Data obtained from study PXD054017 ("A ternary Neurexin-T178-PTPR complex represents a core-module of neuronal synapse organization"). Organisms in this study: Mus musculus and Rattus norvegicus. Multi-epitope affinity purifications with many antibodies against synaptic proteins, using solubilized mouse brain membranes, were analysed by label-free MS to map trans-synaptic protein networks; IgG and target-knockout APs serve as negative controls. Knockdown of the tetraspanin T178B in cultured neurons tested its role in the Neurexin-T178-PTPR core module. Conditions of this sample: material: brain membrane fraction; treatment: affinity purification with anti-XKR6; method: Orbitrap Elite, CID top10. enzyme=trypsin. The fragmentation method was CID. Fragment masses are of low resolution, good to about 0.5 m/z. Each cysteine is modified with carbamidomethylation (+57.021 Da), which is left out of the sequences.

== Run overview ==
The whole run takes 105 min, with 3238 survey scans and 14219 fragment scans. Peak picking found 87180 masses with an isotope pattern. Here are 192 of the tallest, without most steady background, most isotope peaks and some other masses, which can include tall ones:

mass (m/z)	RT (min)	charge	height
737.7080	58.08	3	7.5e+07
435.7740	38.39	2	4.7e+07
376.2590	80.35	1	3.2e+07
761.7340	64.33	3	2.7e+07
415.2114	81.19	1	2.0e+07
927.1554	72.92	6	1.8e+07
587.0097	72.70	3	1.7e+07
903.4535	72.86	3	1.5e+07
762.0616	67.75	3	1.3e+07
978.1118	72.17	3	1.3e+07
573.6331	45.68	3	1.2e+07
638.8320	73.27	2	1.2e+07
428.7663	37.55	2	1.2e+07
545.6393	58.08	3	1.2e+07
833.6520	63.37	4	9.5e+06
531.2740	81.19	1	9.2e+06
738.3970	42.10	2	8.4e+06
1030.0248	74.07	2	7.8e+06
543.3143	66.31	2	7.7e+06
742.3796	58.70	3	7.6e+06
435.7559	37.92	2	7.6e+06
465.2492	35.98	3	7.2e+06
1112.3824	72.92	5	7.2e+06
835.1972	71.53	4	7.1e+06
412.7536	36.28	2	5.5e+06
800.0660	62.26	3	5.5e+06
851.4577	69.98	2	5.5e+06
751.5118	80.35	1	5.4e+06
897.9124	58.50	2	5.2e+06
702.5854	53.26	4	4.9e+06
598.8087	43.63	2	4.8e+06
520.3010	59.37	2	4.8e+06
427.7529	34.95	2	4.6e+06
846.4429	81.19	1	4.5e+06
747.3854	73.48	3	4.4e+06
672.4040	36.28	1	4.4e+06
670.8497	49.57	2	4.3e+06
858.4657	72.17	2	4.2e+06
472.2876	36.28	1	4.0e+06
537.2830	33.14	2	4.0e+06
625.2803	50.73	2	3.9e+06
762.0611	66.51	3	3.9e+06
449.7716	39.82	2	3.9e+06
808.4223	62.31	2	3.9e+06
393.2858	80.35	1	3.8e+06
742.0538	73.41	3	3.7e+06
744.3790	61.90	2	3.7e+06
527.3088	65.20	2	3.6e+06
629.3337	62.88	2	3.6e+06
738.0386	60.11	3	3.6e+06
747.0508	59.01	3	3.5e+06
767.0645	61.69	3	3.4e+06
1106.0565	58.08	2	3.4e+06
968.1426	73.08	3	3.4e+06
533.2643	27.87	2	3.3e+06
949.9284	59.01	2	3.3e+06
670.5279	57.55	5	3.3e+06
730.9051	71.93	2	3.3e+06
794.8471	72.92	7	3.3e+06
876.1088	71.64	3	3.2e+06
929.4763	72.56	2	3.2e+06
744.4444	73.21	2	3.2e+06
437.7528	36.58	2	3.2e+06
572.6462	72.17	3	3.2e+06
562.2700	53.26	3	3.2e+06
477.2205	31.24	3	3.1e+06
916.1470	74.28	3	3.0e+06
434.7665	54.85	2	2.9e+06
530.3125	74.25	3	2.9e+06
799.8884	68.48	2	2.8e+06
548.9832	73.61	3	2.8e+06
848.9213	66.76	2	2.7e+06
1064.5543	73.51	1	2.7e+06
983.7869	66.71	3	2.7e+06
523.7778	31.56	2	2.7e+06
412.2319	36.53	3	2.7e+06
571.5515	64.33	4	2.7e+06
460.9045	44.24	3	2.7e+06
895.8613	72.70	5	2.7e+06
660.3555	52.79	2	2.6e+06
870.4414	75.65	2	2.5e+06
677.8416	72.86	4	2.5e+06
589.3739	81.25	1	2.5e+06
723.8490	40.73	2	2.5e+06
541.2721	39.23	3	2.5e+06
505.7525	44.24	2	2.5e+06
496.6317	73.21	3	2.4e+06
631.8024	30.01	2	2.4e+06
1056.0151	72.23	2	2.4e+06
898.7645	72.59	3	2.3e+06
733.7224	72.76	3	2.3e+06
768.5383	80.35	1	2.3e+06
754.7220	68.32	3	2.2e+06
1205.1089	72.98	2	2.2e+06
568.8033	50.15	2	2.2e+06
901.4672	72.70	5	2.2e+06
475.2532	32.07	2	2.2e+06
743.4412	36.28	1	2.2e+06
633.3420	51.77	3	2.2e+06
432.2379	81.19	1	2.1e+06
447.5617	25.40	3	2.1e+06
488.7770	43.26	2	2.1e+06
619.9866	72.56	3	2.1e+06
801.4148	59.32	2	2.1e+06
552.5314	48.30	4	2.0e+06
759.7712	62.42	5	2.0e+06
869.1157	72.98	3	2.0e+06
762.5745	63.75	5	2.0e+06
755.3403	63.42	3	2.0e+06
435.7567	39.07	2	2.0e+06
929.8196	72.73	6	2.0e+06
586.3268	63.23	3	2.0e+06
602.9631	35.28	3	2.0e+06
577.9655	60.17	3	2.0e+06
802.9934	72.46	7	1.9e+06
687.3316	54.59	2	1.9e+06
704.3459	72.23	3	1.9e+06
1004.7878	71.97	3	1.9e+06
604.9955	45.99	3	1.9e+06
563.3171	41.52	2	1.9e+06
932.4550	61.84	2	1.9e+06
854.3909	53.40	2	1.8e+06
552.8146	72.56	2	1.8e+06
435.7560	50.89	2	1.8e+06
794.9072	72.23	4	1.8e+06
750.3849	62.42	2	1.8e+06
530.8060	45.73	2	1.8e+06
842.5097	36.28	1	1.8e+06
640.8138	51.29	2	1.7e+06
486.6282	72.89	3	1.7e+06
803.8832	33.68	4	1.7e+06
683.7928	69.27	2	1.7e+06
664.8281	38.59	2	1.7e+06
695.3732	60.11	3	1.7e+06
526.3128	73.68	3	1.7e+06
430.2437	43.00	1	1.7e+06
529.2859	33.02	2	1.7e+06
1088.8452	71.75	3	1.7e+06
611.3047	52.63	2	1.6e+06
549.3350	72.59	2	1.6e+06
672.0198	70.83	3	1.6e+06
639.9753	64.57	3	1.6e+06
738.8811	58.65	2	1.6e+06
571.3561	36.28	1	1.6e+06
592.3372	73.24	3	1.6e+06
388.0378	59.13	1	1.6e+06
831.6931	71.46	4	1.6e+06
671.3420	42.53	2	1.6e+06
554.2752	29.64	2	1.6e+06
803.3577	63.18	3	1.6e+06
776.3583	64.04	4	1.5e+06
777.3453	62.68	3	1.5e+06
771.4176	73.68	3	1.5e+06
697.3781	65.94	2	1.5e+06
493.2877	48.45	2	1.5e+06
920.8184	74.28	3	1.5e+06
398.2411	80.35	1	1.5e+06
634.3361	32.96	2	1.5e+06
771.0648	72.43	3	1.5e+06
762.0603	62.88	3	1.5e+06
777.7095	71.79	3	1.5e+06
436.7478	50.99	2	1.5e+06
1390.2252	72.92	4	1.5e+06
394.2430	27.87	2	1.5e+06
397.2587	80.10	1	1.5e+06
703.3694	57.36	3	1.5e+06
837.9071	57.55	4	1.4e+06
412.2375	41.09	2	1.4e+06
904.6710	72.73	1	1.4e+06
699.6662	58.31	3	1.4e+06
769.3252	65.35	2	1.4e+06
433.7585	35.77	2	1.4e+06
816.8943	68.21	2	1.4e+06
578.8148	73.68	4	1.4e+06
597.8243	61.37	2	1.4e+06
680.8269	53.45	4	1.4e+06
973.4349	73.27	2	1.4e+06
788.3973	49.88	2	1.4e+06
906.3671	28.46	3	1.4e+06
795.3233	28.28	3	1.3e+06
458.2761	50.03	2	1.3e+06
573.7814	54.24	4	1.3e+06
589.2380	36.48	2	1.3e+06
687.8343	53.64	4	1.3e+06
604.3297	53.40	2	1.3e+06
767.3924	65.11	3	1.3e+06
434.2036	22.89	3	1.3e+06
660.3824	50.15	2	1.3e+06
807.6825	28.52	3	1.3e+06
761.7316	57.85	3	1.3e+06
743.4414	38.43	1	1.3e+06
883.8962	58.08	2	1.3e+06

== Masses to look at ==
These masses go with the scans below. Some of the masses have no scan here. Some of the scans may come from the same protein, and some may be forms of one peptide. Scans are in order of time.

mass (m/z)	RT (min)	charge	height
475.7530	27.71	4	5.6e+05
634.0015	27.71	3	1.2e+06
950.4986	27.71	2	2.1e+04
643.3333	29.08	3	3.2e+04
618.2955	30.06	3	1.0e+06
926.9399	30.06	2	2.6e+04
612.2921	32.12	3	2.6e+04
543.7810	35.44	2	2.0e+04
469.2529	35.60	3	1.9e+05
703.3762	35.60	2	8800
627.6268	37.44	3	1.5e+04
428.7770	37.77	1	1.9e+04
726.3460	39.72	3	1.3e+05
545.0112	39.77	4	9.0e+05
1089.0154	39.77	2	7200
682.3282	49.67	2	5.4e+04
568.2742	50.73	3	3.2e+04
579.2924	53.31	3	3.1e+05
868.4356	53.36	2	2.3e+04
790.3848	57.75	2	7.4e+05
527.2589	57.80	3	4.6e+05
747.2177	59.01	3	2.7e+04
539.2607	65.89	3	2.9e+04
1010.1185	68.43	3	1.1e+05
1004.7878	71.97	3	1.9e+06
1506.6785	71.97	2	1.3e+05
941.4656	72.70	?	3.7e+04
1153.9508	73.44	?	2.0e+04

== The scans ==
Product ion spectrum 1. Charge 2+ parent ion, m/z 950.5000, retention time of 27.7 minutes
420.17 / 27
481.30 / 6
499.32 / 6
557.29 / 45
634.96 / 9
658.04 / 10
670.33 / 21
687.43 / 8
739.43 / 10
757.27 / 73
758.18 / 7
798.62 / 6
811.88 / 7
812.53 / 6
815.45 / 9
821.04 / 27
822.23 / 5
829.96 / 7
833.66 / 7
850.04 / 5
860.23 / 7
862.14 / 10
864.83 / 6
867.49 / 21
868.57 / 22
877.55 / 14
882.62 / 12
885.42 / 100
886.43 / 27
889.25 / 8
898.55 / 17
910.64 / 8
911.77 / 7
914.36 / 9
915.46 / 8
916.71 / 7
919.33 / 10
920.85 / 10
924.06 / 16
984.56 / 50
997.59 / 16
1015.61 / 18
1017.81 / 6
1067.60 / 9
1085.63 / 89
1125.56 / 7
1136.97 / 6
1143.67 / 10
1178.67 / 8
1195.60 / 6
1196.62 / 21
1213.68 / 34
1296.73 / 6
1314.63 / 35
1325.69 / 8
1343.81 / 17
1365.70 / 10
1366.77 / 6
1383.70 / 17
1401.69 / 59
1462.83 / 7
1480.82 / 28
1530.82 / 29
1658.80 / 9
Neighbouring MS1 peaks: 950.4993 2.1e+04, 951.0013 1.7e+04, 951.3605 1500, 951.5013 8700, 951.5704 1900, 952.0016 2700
Marked peaks:
mz,ion
420.17,y(4)
481.30,b(4)-H2O
499.32,b(4)
557.29,y(5)
658.04,y(12)^2
670.33,b(6)-NH3 or y(6)
687.43,b(6)
739.43,y(7)-H2O
757.27,y(7)
758.18,y(7) M+1
798.62,b(7)-NH3
815.45,b(7)
821.04,y(15)-H2O^2
829.96,y(15)^2
867.49,y(8)-H2O
877.55,y(16)-H2O^2
885.42,y(8)
886.43,y(8) M+1
898.55,b(8)-H2O
984.56,y(9)
997.59,b(9)-H2O
1015.61,b(9)
1067.60,y(10)-H2O
1085.63,y(10)
1125.56,b(10)-H2O
1143.67,b(10)
1195.60,y(11)-H2O
1196.62,y(11)-NH3
1213.68,y(11)
1296.73,y(12)-H2O
1314.63,y(12)
1325.69,b(12)-H2O
1343.81,b(12)
1383.70,y(13)-H2O
1401.69,y(13)
1462.83,b(13)-H2O
1480.82,b(13)
1530.82,y(14)
1658.80,y(15)
ID: KLQESTQTVQSLHGSTR
How sure: 0.99
Source protein: Serine/threonine-protein kinase MRCK beta (Cdc42bpb, Q7TT50, Mus musculus)

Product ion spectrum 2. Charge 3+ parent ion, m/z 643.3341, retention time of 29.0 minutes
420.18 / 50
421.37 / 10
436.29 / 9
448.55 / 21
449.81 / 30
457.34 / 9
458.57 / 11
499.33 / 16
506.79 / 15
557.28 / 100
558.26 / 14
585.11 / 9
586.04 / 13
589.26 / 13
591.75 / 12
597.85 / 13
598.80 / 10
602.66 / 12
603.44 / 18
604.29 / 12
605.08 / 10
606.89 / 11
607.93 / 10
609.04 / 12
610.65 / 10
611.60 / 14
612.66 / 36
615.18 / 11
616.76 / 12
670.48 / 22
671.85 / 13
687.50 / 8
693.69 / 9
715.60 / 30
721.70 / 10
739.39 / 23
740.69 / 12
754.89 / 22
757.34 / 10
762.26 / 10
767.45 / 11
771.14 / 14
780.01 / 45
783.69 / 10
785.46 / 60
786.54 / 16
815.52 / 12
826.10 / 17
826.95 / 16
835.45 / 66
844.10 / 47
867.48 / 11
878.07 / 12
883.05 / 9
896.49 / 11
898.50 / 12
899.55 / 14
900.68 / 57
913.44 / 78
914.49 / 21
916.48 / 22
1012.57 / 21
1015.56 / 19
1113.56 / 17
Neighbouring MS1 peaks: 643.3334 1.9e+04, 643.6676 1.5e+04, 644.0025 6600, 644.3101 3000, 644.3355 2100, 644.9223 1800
Against scan 1, the neutral mass is about 28.00 Da heavier. Shared peaks include scan 1's b(4), b(7), b(9), y(4) and y(5). Shifted by that mass, divided by the ion's charge: that scan's y(7) to 785.46, y(8) to 913.44, y(9) to 1012.57, y(10) to 1113.56, y(12)^2 to 671.85.
Marked peaks:
mz,ion
420.18,y(4)
421.37,y(4) M+1
457.34,y(8)^2
499.33,b(4)
506.79,y(9)^2
557.28,y(5)
558.26,y(5) M+1
671.85,y(12)^2
715.60,y(13)^2
754.89,b(13)^2
780.01,y(14)^2
783.69,b(14)^2
785.46,y(7)
786.54,y(7) M+1
815.52,b(7)
844.10,y(15)^2
898.50,b(8)-H2O
900.68,y(16)^2
913.44,y(8)
914.49,y(8) M+1
916.48,b(8)
1012.57,y(9)
1015.56,b(9)
1113.56,y(10)
ID: KLQESTQTVQS[Formyl]LHGSTR
How sure: 0.90
Source protein: Serine/threonine-protein kinase MRCK beta (Cdc42bpb, Q7TT50, Mus musculus)

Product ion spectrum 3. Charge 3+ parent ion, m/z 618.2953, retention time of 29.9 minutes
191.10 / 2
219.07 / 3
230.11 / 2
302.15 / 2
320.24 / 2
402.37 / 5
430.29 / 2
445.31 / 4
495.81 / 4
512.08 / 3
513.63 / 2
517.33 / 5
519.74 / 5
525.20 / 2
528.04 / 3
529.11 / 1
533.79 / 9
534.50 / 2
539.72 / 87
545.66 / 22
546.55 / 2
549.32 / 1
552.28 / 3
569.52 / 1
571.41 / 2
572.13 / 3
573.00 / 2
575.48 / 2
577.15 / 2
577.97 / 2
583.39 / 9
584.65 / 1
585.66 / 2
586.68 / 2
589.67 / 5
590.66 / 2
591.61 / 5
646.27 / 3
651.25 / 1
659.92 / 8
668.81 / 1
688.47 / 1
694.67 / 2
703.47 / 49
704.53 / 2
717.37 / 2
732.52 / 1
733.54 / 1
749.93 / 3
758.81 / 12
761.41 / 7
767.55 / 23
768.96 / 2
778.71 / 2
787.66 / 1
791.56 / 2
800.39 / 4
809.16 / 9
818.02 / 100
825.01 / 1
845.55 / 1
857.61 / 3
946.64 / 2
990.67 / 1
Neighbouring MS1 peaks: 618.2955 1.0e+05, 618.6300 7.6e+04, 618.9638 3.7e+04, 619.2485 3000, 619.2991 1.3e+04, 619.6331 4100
Marked peaks:
mz,ion
219.07,b(2)
320.24,b(3)
402.37,y(3)
445.31,y(7)^2
495.81,y(8)^2
539.72,y(14)-H2O^3
545.66,y(14)^3
552.28,y(9)^2
583.39,y(15)-H2O^3
646.27,y(5)
703.47,y(12)^2
717.37,b(13)-H2O^2
758.81,y(13)-H2O^2 or y(13)-NH3^2
761.41,y(6)
767.55,y(13)^2
809.16,y(14)-H2O^2
818.02,y(14)^2
ID: SMTQSNTLTKDEDVQR
How sure: 0.99
Source protein: Serine/threonine-protein kinase MRCK beta (Cdc42bpb, Q7TT50, Mus musculus)

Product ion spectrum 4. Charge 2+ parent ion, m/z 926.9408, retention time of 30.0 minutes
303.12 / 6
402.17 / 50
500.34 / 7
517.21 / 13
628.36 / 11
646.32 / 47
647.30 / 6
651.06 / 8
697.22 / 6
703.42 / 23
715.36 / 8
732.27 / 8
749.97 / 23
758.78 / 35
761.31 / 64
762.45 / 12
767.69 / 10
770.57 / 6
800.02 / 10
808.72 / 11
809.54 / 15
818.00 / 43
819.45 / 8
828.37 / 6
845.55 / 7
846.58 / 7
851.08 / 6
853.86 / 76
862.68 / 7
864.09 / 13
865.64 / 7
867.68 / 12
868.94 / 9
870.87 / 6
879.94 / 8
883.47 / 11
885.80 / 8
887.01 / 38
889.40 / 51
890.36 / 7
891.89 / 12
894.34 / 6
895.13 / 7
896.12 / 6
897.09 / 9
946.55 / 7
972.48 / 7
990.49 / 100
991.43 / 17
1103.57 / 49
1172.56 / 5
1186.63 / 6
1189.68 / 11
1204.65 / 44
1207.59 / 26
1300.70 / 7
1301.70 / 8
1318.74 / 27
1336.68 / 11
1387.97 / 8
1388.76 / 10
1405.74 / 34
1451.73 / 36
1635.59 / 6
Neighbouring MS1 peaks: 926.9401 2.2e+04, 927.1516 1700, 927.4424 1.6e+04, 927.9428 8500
Same neutral mass as scan 3, in a different charge state and at about the same time. Recurring here: that scan's y(3), y(5), y(6), y(12)^2 and y(14)^2.
Marked peaks:
mz,ion
402.17,y(3)
500.34,y(4)-NH3
517.21,b(5)-H2O or y(4)
628.36,y(5)-H2O
646.32,y(5)
647.30,y(5) M+1
651.06,y(11)-H2O^2
703.42,y(12)^2
732.27,b(7)-H2O
761.31,y(6)
762.45,y(6) M+1
818.00,y(14)^2
883.47,y(15)^2
889.40,y(7)
890.36,y(7) M+1
946.55,b(9)-H2O
972.48,y(8)-H2O
990.49,y(8)
991.43,y(8) M+1
1103.57,y(9)
1186.63,y(10)-H2O
1189.68,b(11)-H2O
1204.65,y(10)
1207.59,b(11)
1300.70,y(11)-H2O
1301.70,y(11)-NH3
1318.74,y(11)
1336.68,b(12)
1388.76,y(12)-NH3
1405.74,y(12)
1451.73,b(13)
ID: SMTQSNTLTKDEDVQR
How sure: 0.99
Source protein: Serine/threonine-protein kinase MRCK beta (Cdc42bpb, Q7TT50, Mus musculus)

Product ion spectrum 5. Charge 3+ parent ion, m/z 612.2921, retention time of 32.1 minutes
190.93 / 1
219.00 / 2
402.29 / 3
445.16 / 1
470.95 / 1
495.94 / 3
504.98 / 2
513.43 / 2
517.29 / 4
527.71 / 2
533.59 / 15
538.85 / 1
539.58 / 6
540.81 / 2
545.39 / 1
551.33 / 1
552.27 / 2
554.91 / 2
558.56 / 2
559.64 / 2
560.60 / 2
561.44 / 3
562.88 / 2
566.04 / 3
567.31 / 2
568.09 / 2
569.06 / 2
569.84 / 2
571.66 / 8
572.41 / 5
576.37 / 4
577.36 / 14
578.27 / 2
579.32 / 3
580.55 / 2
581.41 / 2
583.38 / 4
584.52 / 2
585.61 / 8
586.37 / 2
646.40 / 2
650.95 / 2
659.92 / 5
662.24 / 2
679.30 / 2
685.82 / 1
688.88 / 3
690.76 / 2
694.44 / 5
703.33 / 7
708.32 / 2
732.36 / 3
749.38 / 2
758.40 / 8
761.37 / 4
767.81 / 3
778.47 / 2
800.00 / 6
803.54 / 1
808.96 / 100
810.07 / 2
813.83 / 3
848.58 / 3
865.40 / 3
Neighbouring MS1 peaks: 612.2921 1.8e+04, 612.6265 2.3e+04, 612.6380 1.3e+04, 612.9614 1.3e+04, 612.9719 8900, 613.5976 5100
Marked peaks: none
ID: unknown

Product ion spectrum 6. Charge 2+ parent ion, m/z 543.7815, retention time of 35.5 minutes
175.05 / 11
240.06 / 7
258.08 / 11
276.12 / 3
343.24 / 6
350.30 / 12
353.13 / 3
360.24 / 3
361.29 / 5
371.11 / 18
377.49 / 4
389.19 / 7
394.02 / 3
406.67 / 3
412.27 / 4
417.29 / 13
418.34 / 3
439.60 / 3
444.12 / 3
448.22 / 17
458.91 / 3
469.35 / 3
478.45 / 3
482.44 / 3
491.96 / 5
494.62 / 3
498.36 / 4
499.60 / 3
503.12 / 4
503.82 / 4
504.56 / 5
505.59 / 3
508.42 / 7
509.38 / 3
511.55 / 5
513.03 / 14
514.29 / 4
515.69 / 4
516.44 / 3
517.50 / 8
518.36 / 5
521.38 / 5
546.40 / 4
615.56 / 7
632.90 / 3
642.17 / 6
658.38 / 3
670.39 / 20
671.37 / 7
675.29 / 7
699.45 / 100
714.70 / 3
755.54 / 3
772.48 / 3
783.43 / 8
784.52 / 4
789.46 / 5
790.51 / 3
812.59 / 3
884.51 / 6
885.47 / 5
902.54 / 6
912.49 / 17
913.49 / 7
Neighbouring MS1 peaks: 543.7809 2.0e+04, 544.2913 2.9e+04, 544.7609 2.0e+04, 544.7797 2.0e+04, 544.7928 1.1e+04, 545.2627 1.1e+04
Marked peaks:
mz,ion
175.05,y(1)
412.27,b(3)
417.29,y(3)
418.34,y(3) M+1
546.40,y(4)
658.38,y(5)-NH3
670.39,b(5)
671.37,b(5) M+1
675.29,y(5)
783.43,b(6)
784.52,b(6) M+1
789.46,y(6)
790.51,y(6) M+1
902.54,y(7)
912.49,b(7)
913.49,b(7) M+1
ID: [Formyl]-RLNEELER
How sure: 0.85
Runners-up: something else (prob. 0.15)
Source protein: Serine/threonine-protein kinase MRCK beta (Cdc42bpb, Q7TT50, Mus musculus) (or a close relative)

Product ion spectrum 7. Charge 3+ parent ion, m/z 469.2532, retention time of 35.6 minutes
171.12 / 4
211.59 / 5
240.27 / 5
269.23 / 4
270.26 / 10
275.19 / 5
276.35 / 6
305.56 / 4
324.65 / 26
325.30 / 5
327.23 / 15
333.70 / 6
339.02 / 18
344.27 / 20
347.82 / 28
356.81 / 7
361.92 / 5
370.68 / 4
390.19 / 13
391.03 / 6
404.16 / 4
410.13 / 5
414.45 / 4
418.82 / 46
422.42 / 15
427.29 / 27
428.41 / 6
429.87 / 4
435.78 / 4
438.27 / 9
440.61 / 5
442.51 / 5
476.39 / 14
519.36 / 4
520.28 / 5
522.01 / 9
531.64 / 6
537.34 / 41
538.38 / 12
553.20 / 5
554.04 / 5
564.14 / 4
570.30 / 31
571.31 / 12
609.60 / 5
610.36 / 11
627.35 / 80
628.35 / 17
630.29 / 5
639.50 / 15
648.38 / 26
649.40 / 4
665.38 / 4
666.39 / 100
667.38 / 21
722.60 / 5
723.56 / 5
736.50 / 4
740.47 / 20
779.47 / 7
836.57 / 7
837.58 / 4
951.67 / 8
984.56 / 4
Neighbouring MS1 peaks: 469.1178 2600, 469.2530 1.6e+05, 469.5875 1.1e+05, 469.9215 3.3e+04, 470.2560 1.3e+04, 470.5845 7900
Marked peaks:
mz,ion
269.23,y(4)^2
270.26,b(2)
275.19,y(2)
327.23,b(3)
333.70,y(5)^2
390.19,y(6)^2
418.82,y(7)^2
422.42,y(3)
427.29,a(4)
438.27,b(4)-NH3
476.39,y(8)^2
519.36,y(4)-H2O
520.28,y(4)-NH3
537.34,y(4)
538.38,y(4) M+1
570.30,b(5)
571.31,b(5) M+1
610.36,b(6)-NH3
627.35,b(6)
628.35,b(6) M+1
648.38,y(5)-H2O
666.39,y(5)
667.38,y(5) M+1
740.47,b(7)
779.47,y(6)
836.57,y(7)
837.58,y(7) M+1
984.56,b(9)
ID: RLGQN[Deamidated]GIEDFKK
How sure: 0.99
Source protein: Serine/threonine-protein kinase MRCK beta (Cdc42bpb, Q7TT50, Mus musculus) (or a close relative)

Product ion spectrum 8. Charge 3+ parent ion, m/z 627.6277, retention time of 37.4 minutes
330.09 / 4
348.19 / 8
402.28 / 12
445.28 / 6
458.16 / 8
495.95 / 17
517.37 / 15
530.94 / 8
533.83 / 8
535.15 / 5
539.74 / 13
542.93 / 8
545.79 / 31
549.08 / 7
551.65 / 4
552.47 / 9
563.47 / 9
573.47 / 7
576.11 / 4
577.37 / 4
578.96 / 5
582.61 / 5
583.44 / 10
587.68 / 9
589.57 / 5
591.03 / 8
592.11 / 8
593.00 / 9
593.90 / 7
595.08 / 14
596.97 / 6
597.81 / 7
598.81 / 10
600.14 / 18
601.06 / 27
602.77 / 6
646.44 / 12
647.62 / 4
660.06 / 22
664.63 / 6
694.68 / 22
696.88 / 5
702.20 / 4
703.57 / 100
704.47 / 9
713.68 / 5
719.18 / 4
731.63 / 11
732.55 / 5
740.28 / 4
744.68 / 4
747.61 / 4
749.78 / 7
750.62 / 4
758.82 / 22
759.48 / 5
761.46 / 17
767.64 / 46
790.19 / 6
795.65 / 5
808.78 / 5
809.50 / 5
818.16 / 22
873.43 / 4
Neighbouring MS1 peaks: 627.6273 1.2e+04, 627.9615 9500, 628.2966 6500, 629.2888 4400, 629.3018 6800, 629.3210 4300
Marked peaks:
mz,ion
348.19,b(3)
402.28,y(3)
495.95,y(8)^2
517.37,y(4)
545.79,y(14)^3
646.44,y(5)
647.62,y(5) M+1
660.06,y(11)^2
703.57,y(12)^2
731.63,b(13)-H2O^2
761.46,y(6)
767.64,y(13)^2
818.16,y(14)^2
873.43,b(8)-H2O
ID: [Formyl]-SMTQSNTLTKDEDVQR
How sure: 0.50
Runners-up: S[Formyl]MTQSNTLTKDEDVQR (prob. 0.35); something else (prob. 0.15)
Same sequence; the site is what is uncertain.
Source protein: Serine/threonine-protein kinase MRCK beta (Cdc42bpb, Q7TT50, Mus musculus)

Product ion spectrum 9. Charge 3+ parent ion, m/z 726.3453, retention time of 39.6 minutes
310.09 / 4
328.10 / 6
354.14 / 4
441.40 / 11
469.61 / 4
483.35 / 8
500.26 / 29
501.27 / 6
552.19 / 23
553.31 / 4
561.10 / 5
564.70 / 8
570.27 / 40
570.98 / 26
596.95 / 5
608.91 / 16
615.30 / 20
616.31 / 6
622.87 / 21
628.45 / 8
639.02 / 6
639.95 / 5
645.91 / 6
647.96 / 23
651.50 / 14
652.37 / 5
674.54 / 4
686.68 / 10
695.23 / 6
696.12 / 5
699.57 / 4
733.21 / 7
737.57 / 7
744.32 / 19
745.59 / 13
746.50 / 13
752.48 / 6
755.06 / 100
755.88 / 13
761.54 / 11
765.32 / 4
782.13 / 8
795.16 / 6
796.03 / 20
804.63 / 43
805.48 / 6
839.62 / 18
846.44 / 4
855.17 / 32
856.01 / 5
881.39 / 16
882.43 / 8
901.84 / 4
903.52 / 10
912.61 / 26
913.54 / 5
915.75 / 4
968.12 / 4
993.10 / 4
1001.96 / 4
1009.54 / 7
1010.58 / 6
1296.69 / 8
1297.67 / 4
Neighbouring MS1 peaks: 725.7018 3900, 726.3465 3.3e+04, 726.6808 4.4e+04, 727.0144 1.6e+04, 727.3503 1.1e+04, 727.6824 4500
Marked peaks:
mz,ion
354.14,b(3)
441.40,y(7)^2
500.26,y(4)
501.27,y(4) M+1
552.19,b(5)-H2O
570.27,b(5)
608.91,y(15)^3
615.30,y(5)
616.31,y(5) M+1
622.87,b(16)^3
647.96,y(10)^2
744.32,y(6)
755.06,y(12)^2
782.13,b(13)^2
804.63,y(13)^2
839.62,b(14)^2
855.17,y(14)^2
881.39,y(7)
882.43,y(7) M+1
903.52,y(15)-H2O^2
912.61,y(15)^2
993.10,b(17)-H2O^2
1001.96,b(17)^2
1296.69,b(11)
1297.67,b(11) M+1
ID: [Gln->pyro-Glu]-QLEDTVTLRQEHEDSTHR
How sure: 0.99
Source protein: Serine/threonine-protein kinase MRCK beta (Cdc42bpb, Q7TT50, Mus musculus)

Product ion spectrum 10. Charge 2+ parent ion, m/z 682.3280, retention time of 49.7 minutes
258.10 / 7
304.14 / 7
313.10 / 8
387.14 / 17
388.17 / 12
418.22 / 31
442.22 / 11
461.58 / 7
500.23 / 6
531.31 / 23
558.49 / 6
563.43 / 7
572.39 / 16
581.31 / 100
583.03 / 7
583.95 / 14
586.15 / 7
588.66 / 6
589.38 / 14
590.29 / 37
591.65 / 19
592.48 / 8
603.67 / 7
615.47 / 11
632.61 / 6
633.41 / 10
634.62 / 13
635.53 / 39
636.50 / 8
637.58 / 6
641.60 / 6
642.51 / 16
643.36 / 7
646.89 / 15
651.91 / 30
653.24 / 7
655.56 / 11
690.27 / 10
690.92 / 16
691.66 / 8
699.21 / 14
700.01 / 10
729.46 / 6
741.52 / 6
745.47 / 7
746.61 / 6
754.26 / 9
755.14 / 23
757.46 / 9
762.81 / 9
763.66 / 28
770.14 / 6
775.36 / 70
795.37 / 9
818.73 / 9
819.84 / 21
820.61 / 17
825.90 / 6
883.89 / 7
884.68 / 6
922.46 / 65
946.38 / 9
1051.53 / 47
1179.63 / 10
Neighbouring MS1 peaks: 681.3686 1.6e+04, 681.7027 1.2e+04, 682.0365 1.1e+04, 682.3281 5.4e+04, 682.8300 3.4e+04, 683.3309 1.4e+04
Marked peaks:
mz,ion
304.14,y(2)
313.10,b(3)
418.22,y(3)
442.22,b(4)
531.31,y(4)
572.39,b(5)-NH3
581.31,y(9)-H2O^2
589.38,b(5)
590.29,y(9)^2
646.89,y(10)^2
757.46,y(6)-H2O
775.36,y(6)
922.46,y(7)
946.38,b(8)
1051.53,y(8)
1179.63,y(9)
ID: ALQEFS[Formyl]ELNER
How sure: 0.90
Source protein: Serine/threonine-protein kinase MRCK beta (Cdc42bpb, Q7TT50, Mus musculus)

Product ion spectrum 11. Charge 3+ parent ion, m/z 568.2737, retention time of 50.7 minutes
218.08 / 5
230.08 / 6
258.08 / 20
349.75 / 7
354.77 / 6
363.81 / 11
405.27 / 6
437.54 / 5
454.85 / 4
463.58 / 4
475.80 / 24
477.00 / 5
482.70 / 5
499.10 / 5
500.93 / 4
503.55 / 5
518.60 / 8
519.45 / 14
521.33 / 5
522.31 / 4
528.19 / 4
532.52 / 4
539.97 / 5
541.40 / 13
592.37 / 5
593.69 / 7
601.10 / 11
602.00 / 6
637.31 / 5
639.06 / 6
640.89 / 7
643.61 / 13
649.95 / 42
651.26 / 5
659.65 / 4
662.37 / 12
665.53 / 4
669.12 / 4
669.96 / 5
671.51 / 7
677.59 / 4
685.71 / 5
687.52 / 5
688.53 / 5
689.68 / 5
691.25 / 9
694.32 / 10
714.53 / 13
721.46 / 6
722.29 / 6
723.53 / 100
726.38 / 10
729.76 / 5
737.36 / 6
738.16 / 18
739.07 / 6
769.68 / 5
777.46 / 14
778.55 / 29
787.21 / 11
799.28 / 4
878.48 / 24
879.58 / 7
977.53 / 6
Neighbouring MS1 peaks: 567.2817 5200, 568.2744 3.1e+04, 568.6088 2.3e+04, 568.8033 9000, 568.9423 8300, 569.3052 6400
Marked peaks: none
ID: unassigned

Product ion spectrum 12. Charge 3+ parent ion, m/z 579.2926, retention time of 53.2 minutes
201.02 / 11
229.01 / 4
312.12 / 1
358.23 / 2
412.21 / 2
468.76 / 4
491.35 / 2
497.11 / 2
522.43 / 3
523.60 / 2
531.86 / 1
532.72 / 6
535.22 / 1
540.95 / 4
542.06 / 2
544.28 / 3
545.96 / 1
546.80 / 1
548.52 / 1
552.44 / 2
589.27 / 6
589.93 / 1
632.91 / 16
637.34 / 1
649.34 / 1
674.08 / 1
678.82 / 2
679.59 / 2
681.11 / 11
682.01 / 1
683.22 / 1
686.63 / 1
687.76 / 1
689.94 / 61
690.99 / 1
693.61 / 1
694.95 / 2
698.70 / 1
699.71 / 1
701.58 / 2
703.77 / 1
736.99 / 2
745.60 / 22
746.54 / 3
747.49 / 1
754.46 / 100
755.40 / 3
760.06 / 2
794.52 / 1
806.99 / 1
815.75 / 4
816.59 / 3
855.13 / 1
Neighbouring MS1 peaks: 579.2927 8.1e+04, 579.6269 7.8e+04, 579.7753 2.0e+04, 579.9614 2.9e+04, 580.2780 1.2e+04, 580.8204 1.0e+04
Marked peaks:
mz,ion
201.02,a(2)
229.01,b(2)
358.23,b(3)
468.76,y(7)^2
532.72,y(8)^2
589.27,y(9)^2
632.91,y(10)^2
681.11,y(11)-H2O^2
689.94,y(11)^2
745.60,y(12)-H2O^2
754.46,y(12)^2
ID: DLENSLQIEAYERR
How sure: 0.99
Source protein: Serine/threonine-protein kinase MRCK beta (Cdc42bpb, Q7TT50, Mus musculus)

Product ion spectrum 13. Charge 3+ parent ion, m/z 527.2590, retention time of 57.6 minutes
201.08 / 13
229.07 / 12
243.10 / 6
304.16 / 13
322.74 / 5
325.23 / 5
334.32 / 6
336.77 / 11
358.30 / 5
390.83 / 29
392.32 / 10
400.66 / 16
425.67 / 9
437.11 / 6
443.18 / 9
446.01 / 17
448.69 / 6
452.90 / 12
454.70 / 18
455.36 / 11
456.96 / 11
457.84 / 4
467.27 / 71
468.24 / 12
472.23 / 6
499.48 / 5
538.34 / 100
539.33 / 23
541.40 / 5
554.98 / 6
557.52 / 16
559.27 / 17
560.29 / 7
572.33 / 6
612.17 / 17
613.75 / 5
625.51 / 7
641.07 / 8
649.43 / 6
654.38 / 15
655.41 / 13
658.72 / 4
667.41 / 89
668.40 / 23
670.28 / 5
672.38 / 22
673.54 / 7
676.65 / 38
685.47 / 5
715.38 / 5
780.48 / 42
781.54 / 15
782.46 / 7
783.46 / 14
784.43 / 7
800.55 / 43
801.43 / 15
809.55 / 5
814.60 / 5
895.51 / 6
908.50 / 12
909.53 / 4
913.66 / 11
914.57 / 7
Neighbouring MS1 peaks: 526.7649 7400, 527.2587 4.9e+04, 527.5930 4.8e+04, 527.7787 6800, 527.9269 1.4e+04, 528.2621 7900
Against scan 12, this peptide measures about 156.10 Da lighter. The peaks in common include that scan's b(2) and b(3). Moved by the same mass, divided by the ion's charge: that scan's y(7)^2 to 390.83 (y(6)^2 here), y(8)^2 to 454.70 (y(7)^2 here), y(10)^2 to 554.98 (y(9)^2 here), y(11)^2 to 612.17 (y(10)^2 here), y(12)^2 to 676.65 (y(11)^2 here).
Marked peaks:
mz,ion
229.07,b(2)
304.16,y(2)
334.32,y(5)^2
336.77,b(6)^2
358.30,b(3)
390.83,y(6)^2
400.66,b(7)^2
454.70,y(7)^2
467.27,y(3)
468.24,y(3) M+1
472.23,b(4)
538.34,y(4)
539.33,y(4) M+1
554.98,y(9)^2
557.52,b(10)^2
559.27,b(5)
560.29,b(5) M+1
612.17,y(10)^2
649.43,y(5)-H2O
654.38,b(6)-H2O
667.41,y(5)
668.40,y(5) M+1
672.38,b(6)
673.54,b(6) M+1
676.65,y(11)^2
780.48,y(6)
781.54,y(6) M+1
783.46,b(7)-NH3
784.43,b(7)-NH3 M+1
800.55,b(7)
801.43,b(7) M+1
895.51,b(8)-H2O
908.50,y(7)
909.53,y(7) M+1
913.66,b(8)
914.57,b(8) M+1
ID: DLENSLQIEAYER
How sure: 0.99
Source protein: Serine/threonine-protein kinase MRCK beta (Cdc42bpb, Q7TT50, Mus musculus)

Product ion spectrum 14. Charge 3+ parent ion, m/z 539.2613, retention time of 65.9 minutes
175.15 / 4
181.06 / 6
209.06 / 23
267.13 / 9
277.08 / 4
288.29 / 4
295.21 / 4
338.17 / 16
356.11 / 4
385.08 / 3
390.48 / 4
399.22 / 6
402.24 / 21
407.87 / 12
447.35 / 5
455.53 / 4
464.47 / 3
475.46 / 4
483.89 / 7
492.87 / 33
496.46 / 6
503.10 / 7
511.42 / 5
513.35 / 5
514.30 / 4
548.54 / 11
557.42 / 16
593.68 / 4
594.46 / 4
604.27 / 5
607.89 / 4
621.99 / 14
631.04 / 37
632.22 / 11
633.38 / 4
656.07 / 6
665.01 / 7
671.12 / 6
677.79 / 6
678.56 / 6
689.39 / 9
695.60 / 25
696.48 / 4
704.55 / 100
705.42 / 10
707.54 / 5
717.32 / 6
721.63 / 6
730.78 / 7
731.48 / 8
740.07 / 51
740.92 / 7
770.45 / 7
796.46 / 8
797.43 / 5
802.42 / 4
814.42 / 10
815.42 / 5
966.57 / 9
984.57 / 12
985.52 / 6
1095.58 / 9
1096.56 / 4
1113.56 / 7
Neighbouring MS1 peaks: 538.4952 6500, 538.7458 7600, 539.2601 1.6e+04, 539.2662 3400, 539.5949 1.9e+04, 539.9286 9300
Marked peaks: none
ID: none found

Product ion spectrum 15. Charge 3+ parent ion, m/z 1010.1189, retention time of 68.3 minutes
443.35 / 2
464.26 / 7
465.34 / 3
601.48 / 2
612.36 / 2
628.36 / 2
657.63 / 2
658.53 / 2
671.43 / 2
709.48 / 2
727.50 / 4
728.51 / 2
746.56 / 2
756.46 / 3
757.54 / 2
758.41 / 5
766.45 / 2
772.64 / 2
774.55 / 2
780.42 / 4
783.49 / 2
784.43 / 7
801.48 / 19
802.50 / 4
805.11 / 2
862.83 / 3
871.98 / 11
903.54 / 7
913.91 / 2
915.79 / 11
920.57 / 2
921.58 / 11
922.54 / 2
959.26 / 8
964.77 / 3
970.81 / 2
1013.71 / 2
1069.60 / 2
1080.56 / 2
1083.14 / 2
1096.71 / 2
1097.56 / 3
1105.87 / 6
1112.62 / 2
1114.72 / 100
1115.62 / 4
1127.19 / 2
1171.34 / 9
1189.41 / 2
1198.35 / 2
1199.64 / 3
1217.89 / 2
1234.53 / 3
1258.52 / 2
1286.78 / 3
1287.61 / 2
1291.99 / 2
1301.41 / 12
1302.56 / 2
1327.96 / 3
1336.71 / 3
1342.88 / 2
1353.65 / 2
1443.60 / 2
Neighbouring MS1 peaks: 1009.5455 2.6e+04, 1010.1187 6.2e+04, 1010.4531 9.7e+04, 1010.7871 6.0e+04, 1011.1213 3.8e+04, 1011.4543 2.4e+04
Marked peaks:
mz,ion
780.42,y(6)
783.49,b(7)-H2O
801.48,b(7)
802.50,b(7) M+1
871.98,y(15)^2
915.79,y(16)^2
959.26,y(17)^2
1112.62,b(10)
1114.72,y(20)^2
1171.34,y(21)^2
1199.64,b(11)
1286.78,b(12)
1287.61,b(12) M+1
1301.41,y(23)^2
1336.71,y(24)^2
ID: NLEAPYIPDVSSPSDTSNFDVDDDM[Oxidation]LR
How sure: 0.90
Source protein: Serine/threonine-protein kinase MRCK beta (Cdc42bpb, Q7TT50, Mus musculus)

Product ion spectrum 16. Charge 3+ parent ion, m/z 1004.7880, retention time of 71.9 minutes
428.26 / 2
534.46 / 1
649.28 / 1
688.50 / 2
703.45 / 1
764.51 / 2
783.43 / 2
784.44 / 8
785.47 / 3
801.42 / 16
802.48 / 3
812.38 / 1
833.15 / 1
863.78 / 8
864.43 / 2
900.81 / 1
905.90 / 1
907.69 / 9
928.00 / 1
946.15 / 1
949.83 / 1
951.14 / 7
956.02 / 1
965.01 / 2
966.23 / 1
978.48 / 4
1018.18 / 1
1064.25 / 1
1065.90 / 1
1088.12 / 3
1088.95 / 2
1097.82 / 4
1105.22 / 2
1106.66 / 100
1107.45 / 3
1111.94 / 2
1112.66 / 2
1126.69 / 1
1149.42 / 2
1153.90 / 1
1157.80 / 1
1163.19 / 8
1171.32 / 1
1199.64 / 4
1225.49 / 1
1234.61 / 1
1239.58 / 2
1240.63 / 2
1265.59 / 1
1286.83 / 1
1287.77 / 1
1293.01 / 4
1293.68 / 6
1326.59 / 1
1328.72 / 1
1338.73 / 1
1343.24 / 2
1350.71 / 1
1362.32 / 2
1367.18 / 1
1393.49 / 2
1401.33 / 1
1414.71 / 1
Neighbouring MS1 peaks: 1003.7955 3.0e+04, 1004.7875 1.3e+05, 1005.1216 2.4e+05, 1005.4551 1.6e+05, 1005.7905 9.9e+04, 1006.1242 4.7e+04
Against scan 15, this peptide measures about 15.99 Da lighter. Recurring here: that scan's b(7) and b(11). Moved by the same mass, divided by the ion's charge: scan 15's y(6) to 764.51, y(15)^2 to 863.78, y(16)^2 to 907.69, y(17)^2 to 951.14, y(20)^2 to 1106.66.
Marked peaks:
mz,ion
764.51,y(6)
783.43,b(7)-H2O
801.42,b(7)
802.48,b(7) M+1
863.78,y(15)^2
907.69,y(16)^2
951.14,y(17)^2
978.48,y(8)
1106.66,y(20)^2
1163.19,y(21)^2
1199.64,b(11)
1239.58,y(10)
1240.63,y(10) M+1
1293.01,y(23)^2
ID: NLEAPYIPDVSSPSDTSNFDVDDDMLR
How sure: 0.99
Source protein: Serine/threonine-protein kinase MRCK beta (Cdc42bpb, Q7TT50, Mus musculus)

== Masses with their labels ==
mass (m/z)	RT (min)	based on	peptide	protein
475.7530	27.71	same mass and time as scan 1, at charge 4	KLQESTQTVQSLHGSTR	Cdc42bpb
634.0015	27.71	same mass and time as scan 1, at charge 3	KLQESTQTVQSLHGSTR	Cdc42bpb
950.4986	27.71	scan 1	KLQESTQTVQSLHGSTR	Cdc42bpb
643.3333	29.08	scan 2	KLQESTQTVQS[Formyl]LHGSTR	Cdc42bpb
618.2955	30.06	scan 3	SMTQSNTLTKDEDVQR	Cdc42bpb
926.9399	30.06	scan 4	SMTQSNTLTKDEDVQR	Cdc42bpb
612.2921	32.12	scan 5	unlabelled	-
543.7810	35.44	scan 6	[Formyl]-RLNEELER	Cdc42bpb (or a close relative)
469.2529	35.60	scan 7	RLGQN[Deamidated]GIEDFKK	Cdc42bpb (or a close relative)
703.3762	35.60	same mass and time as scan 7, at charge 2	RLGQN[Deamidated]GIEDFKK	Cdc42bpb (or a close relative)
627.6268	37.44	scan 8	[Formyl]-SMTQSNTLTKDEDVQR (site uncertain)	Cdc42bpb
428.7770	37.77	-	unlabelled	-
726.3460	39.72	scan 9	[Gln->pyro-Glu]-QLEDTVTLRQEHEDSTHR	Cdc42bpb
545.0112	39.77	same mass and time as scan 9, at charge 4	[Gln->pyro-Glu]-QLEDTVTLRQEHEDSTHR	Cdc42bpb
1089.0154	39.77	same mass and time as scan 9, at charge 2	[Gln->pyro-Glu]-QLEDTVTLRQEHEDSTHR	Cdc42bpb
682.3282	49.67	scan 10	ALQEFS[Formyl]ELNER	Cdc42bpb
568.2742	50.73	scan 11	unlabelled	-
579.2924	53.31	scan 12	DLENSLQIEAYERR	Cdc42bpb
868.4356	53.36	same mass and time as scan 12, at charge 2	DLENSLQIEAYERR	Cdc42bpb
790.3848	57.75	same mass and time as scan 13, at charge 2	DLENSLQIEAYER	Cdc42bpb
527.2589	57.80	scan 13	DLENSLQIEAYER	Cdc42bpb
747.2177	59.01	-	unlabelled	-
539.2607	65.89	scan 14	unlabelled	-
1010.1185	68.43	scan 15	NLEAPYIPDVSSPSDTSNFDVDDDM[Oxidation]LR	Cdc42bpb
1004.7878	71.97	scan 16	NLEAPYIPDVSSPSDTSNFDVDDDMLR	Cdc42bpb
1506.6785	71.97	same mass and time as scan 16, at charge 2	NLEAPYIPDVSSPSDTSNFDVDDDMLR	Cdc42bpb
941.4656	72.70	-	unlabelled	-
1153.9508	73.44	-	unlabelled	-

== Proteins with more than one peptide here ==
- Scans 1, 2, 3, 4, 6, 7, 8, 9, 10, 12, 13, 15 and 16: 9 peptides of Serine/threonine-protein kinase MRCK beta (Cdc42bpb, Q7TT50, Mus musculus). These scans cover residues 327-338, 352-378, 417-446, 460-476, 489-496, 510-527 and 573-583 of its 1713 residues. 2 of the peptides could also come from a close relative.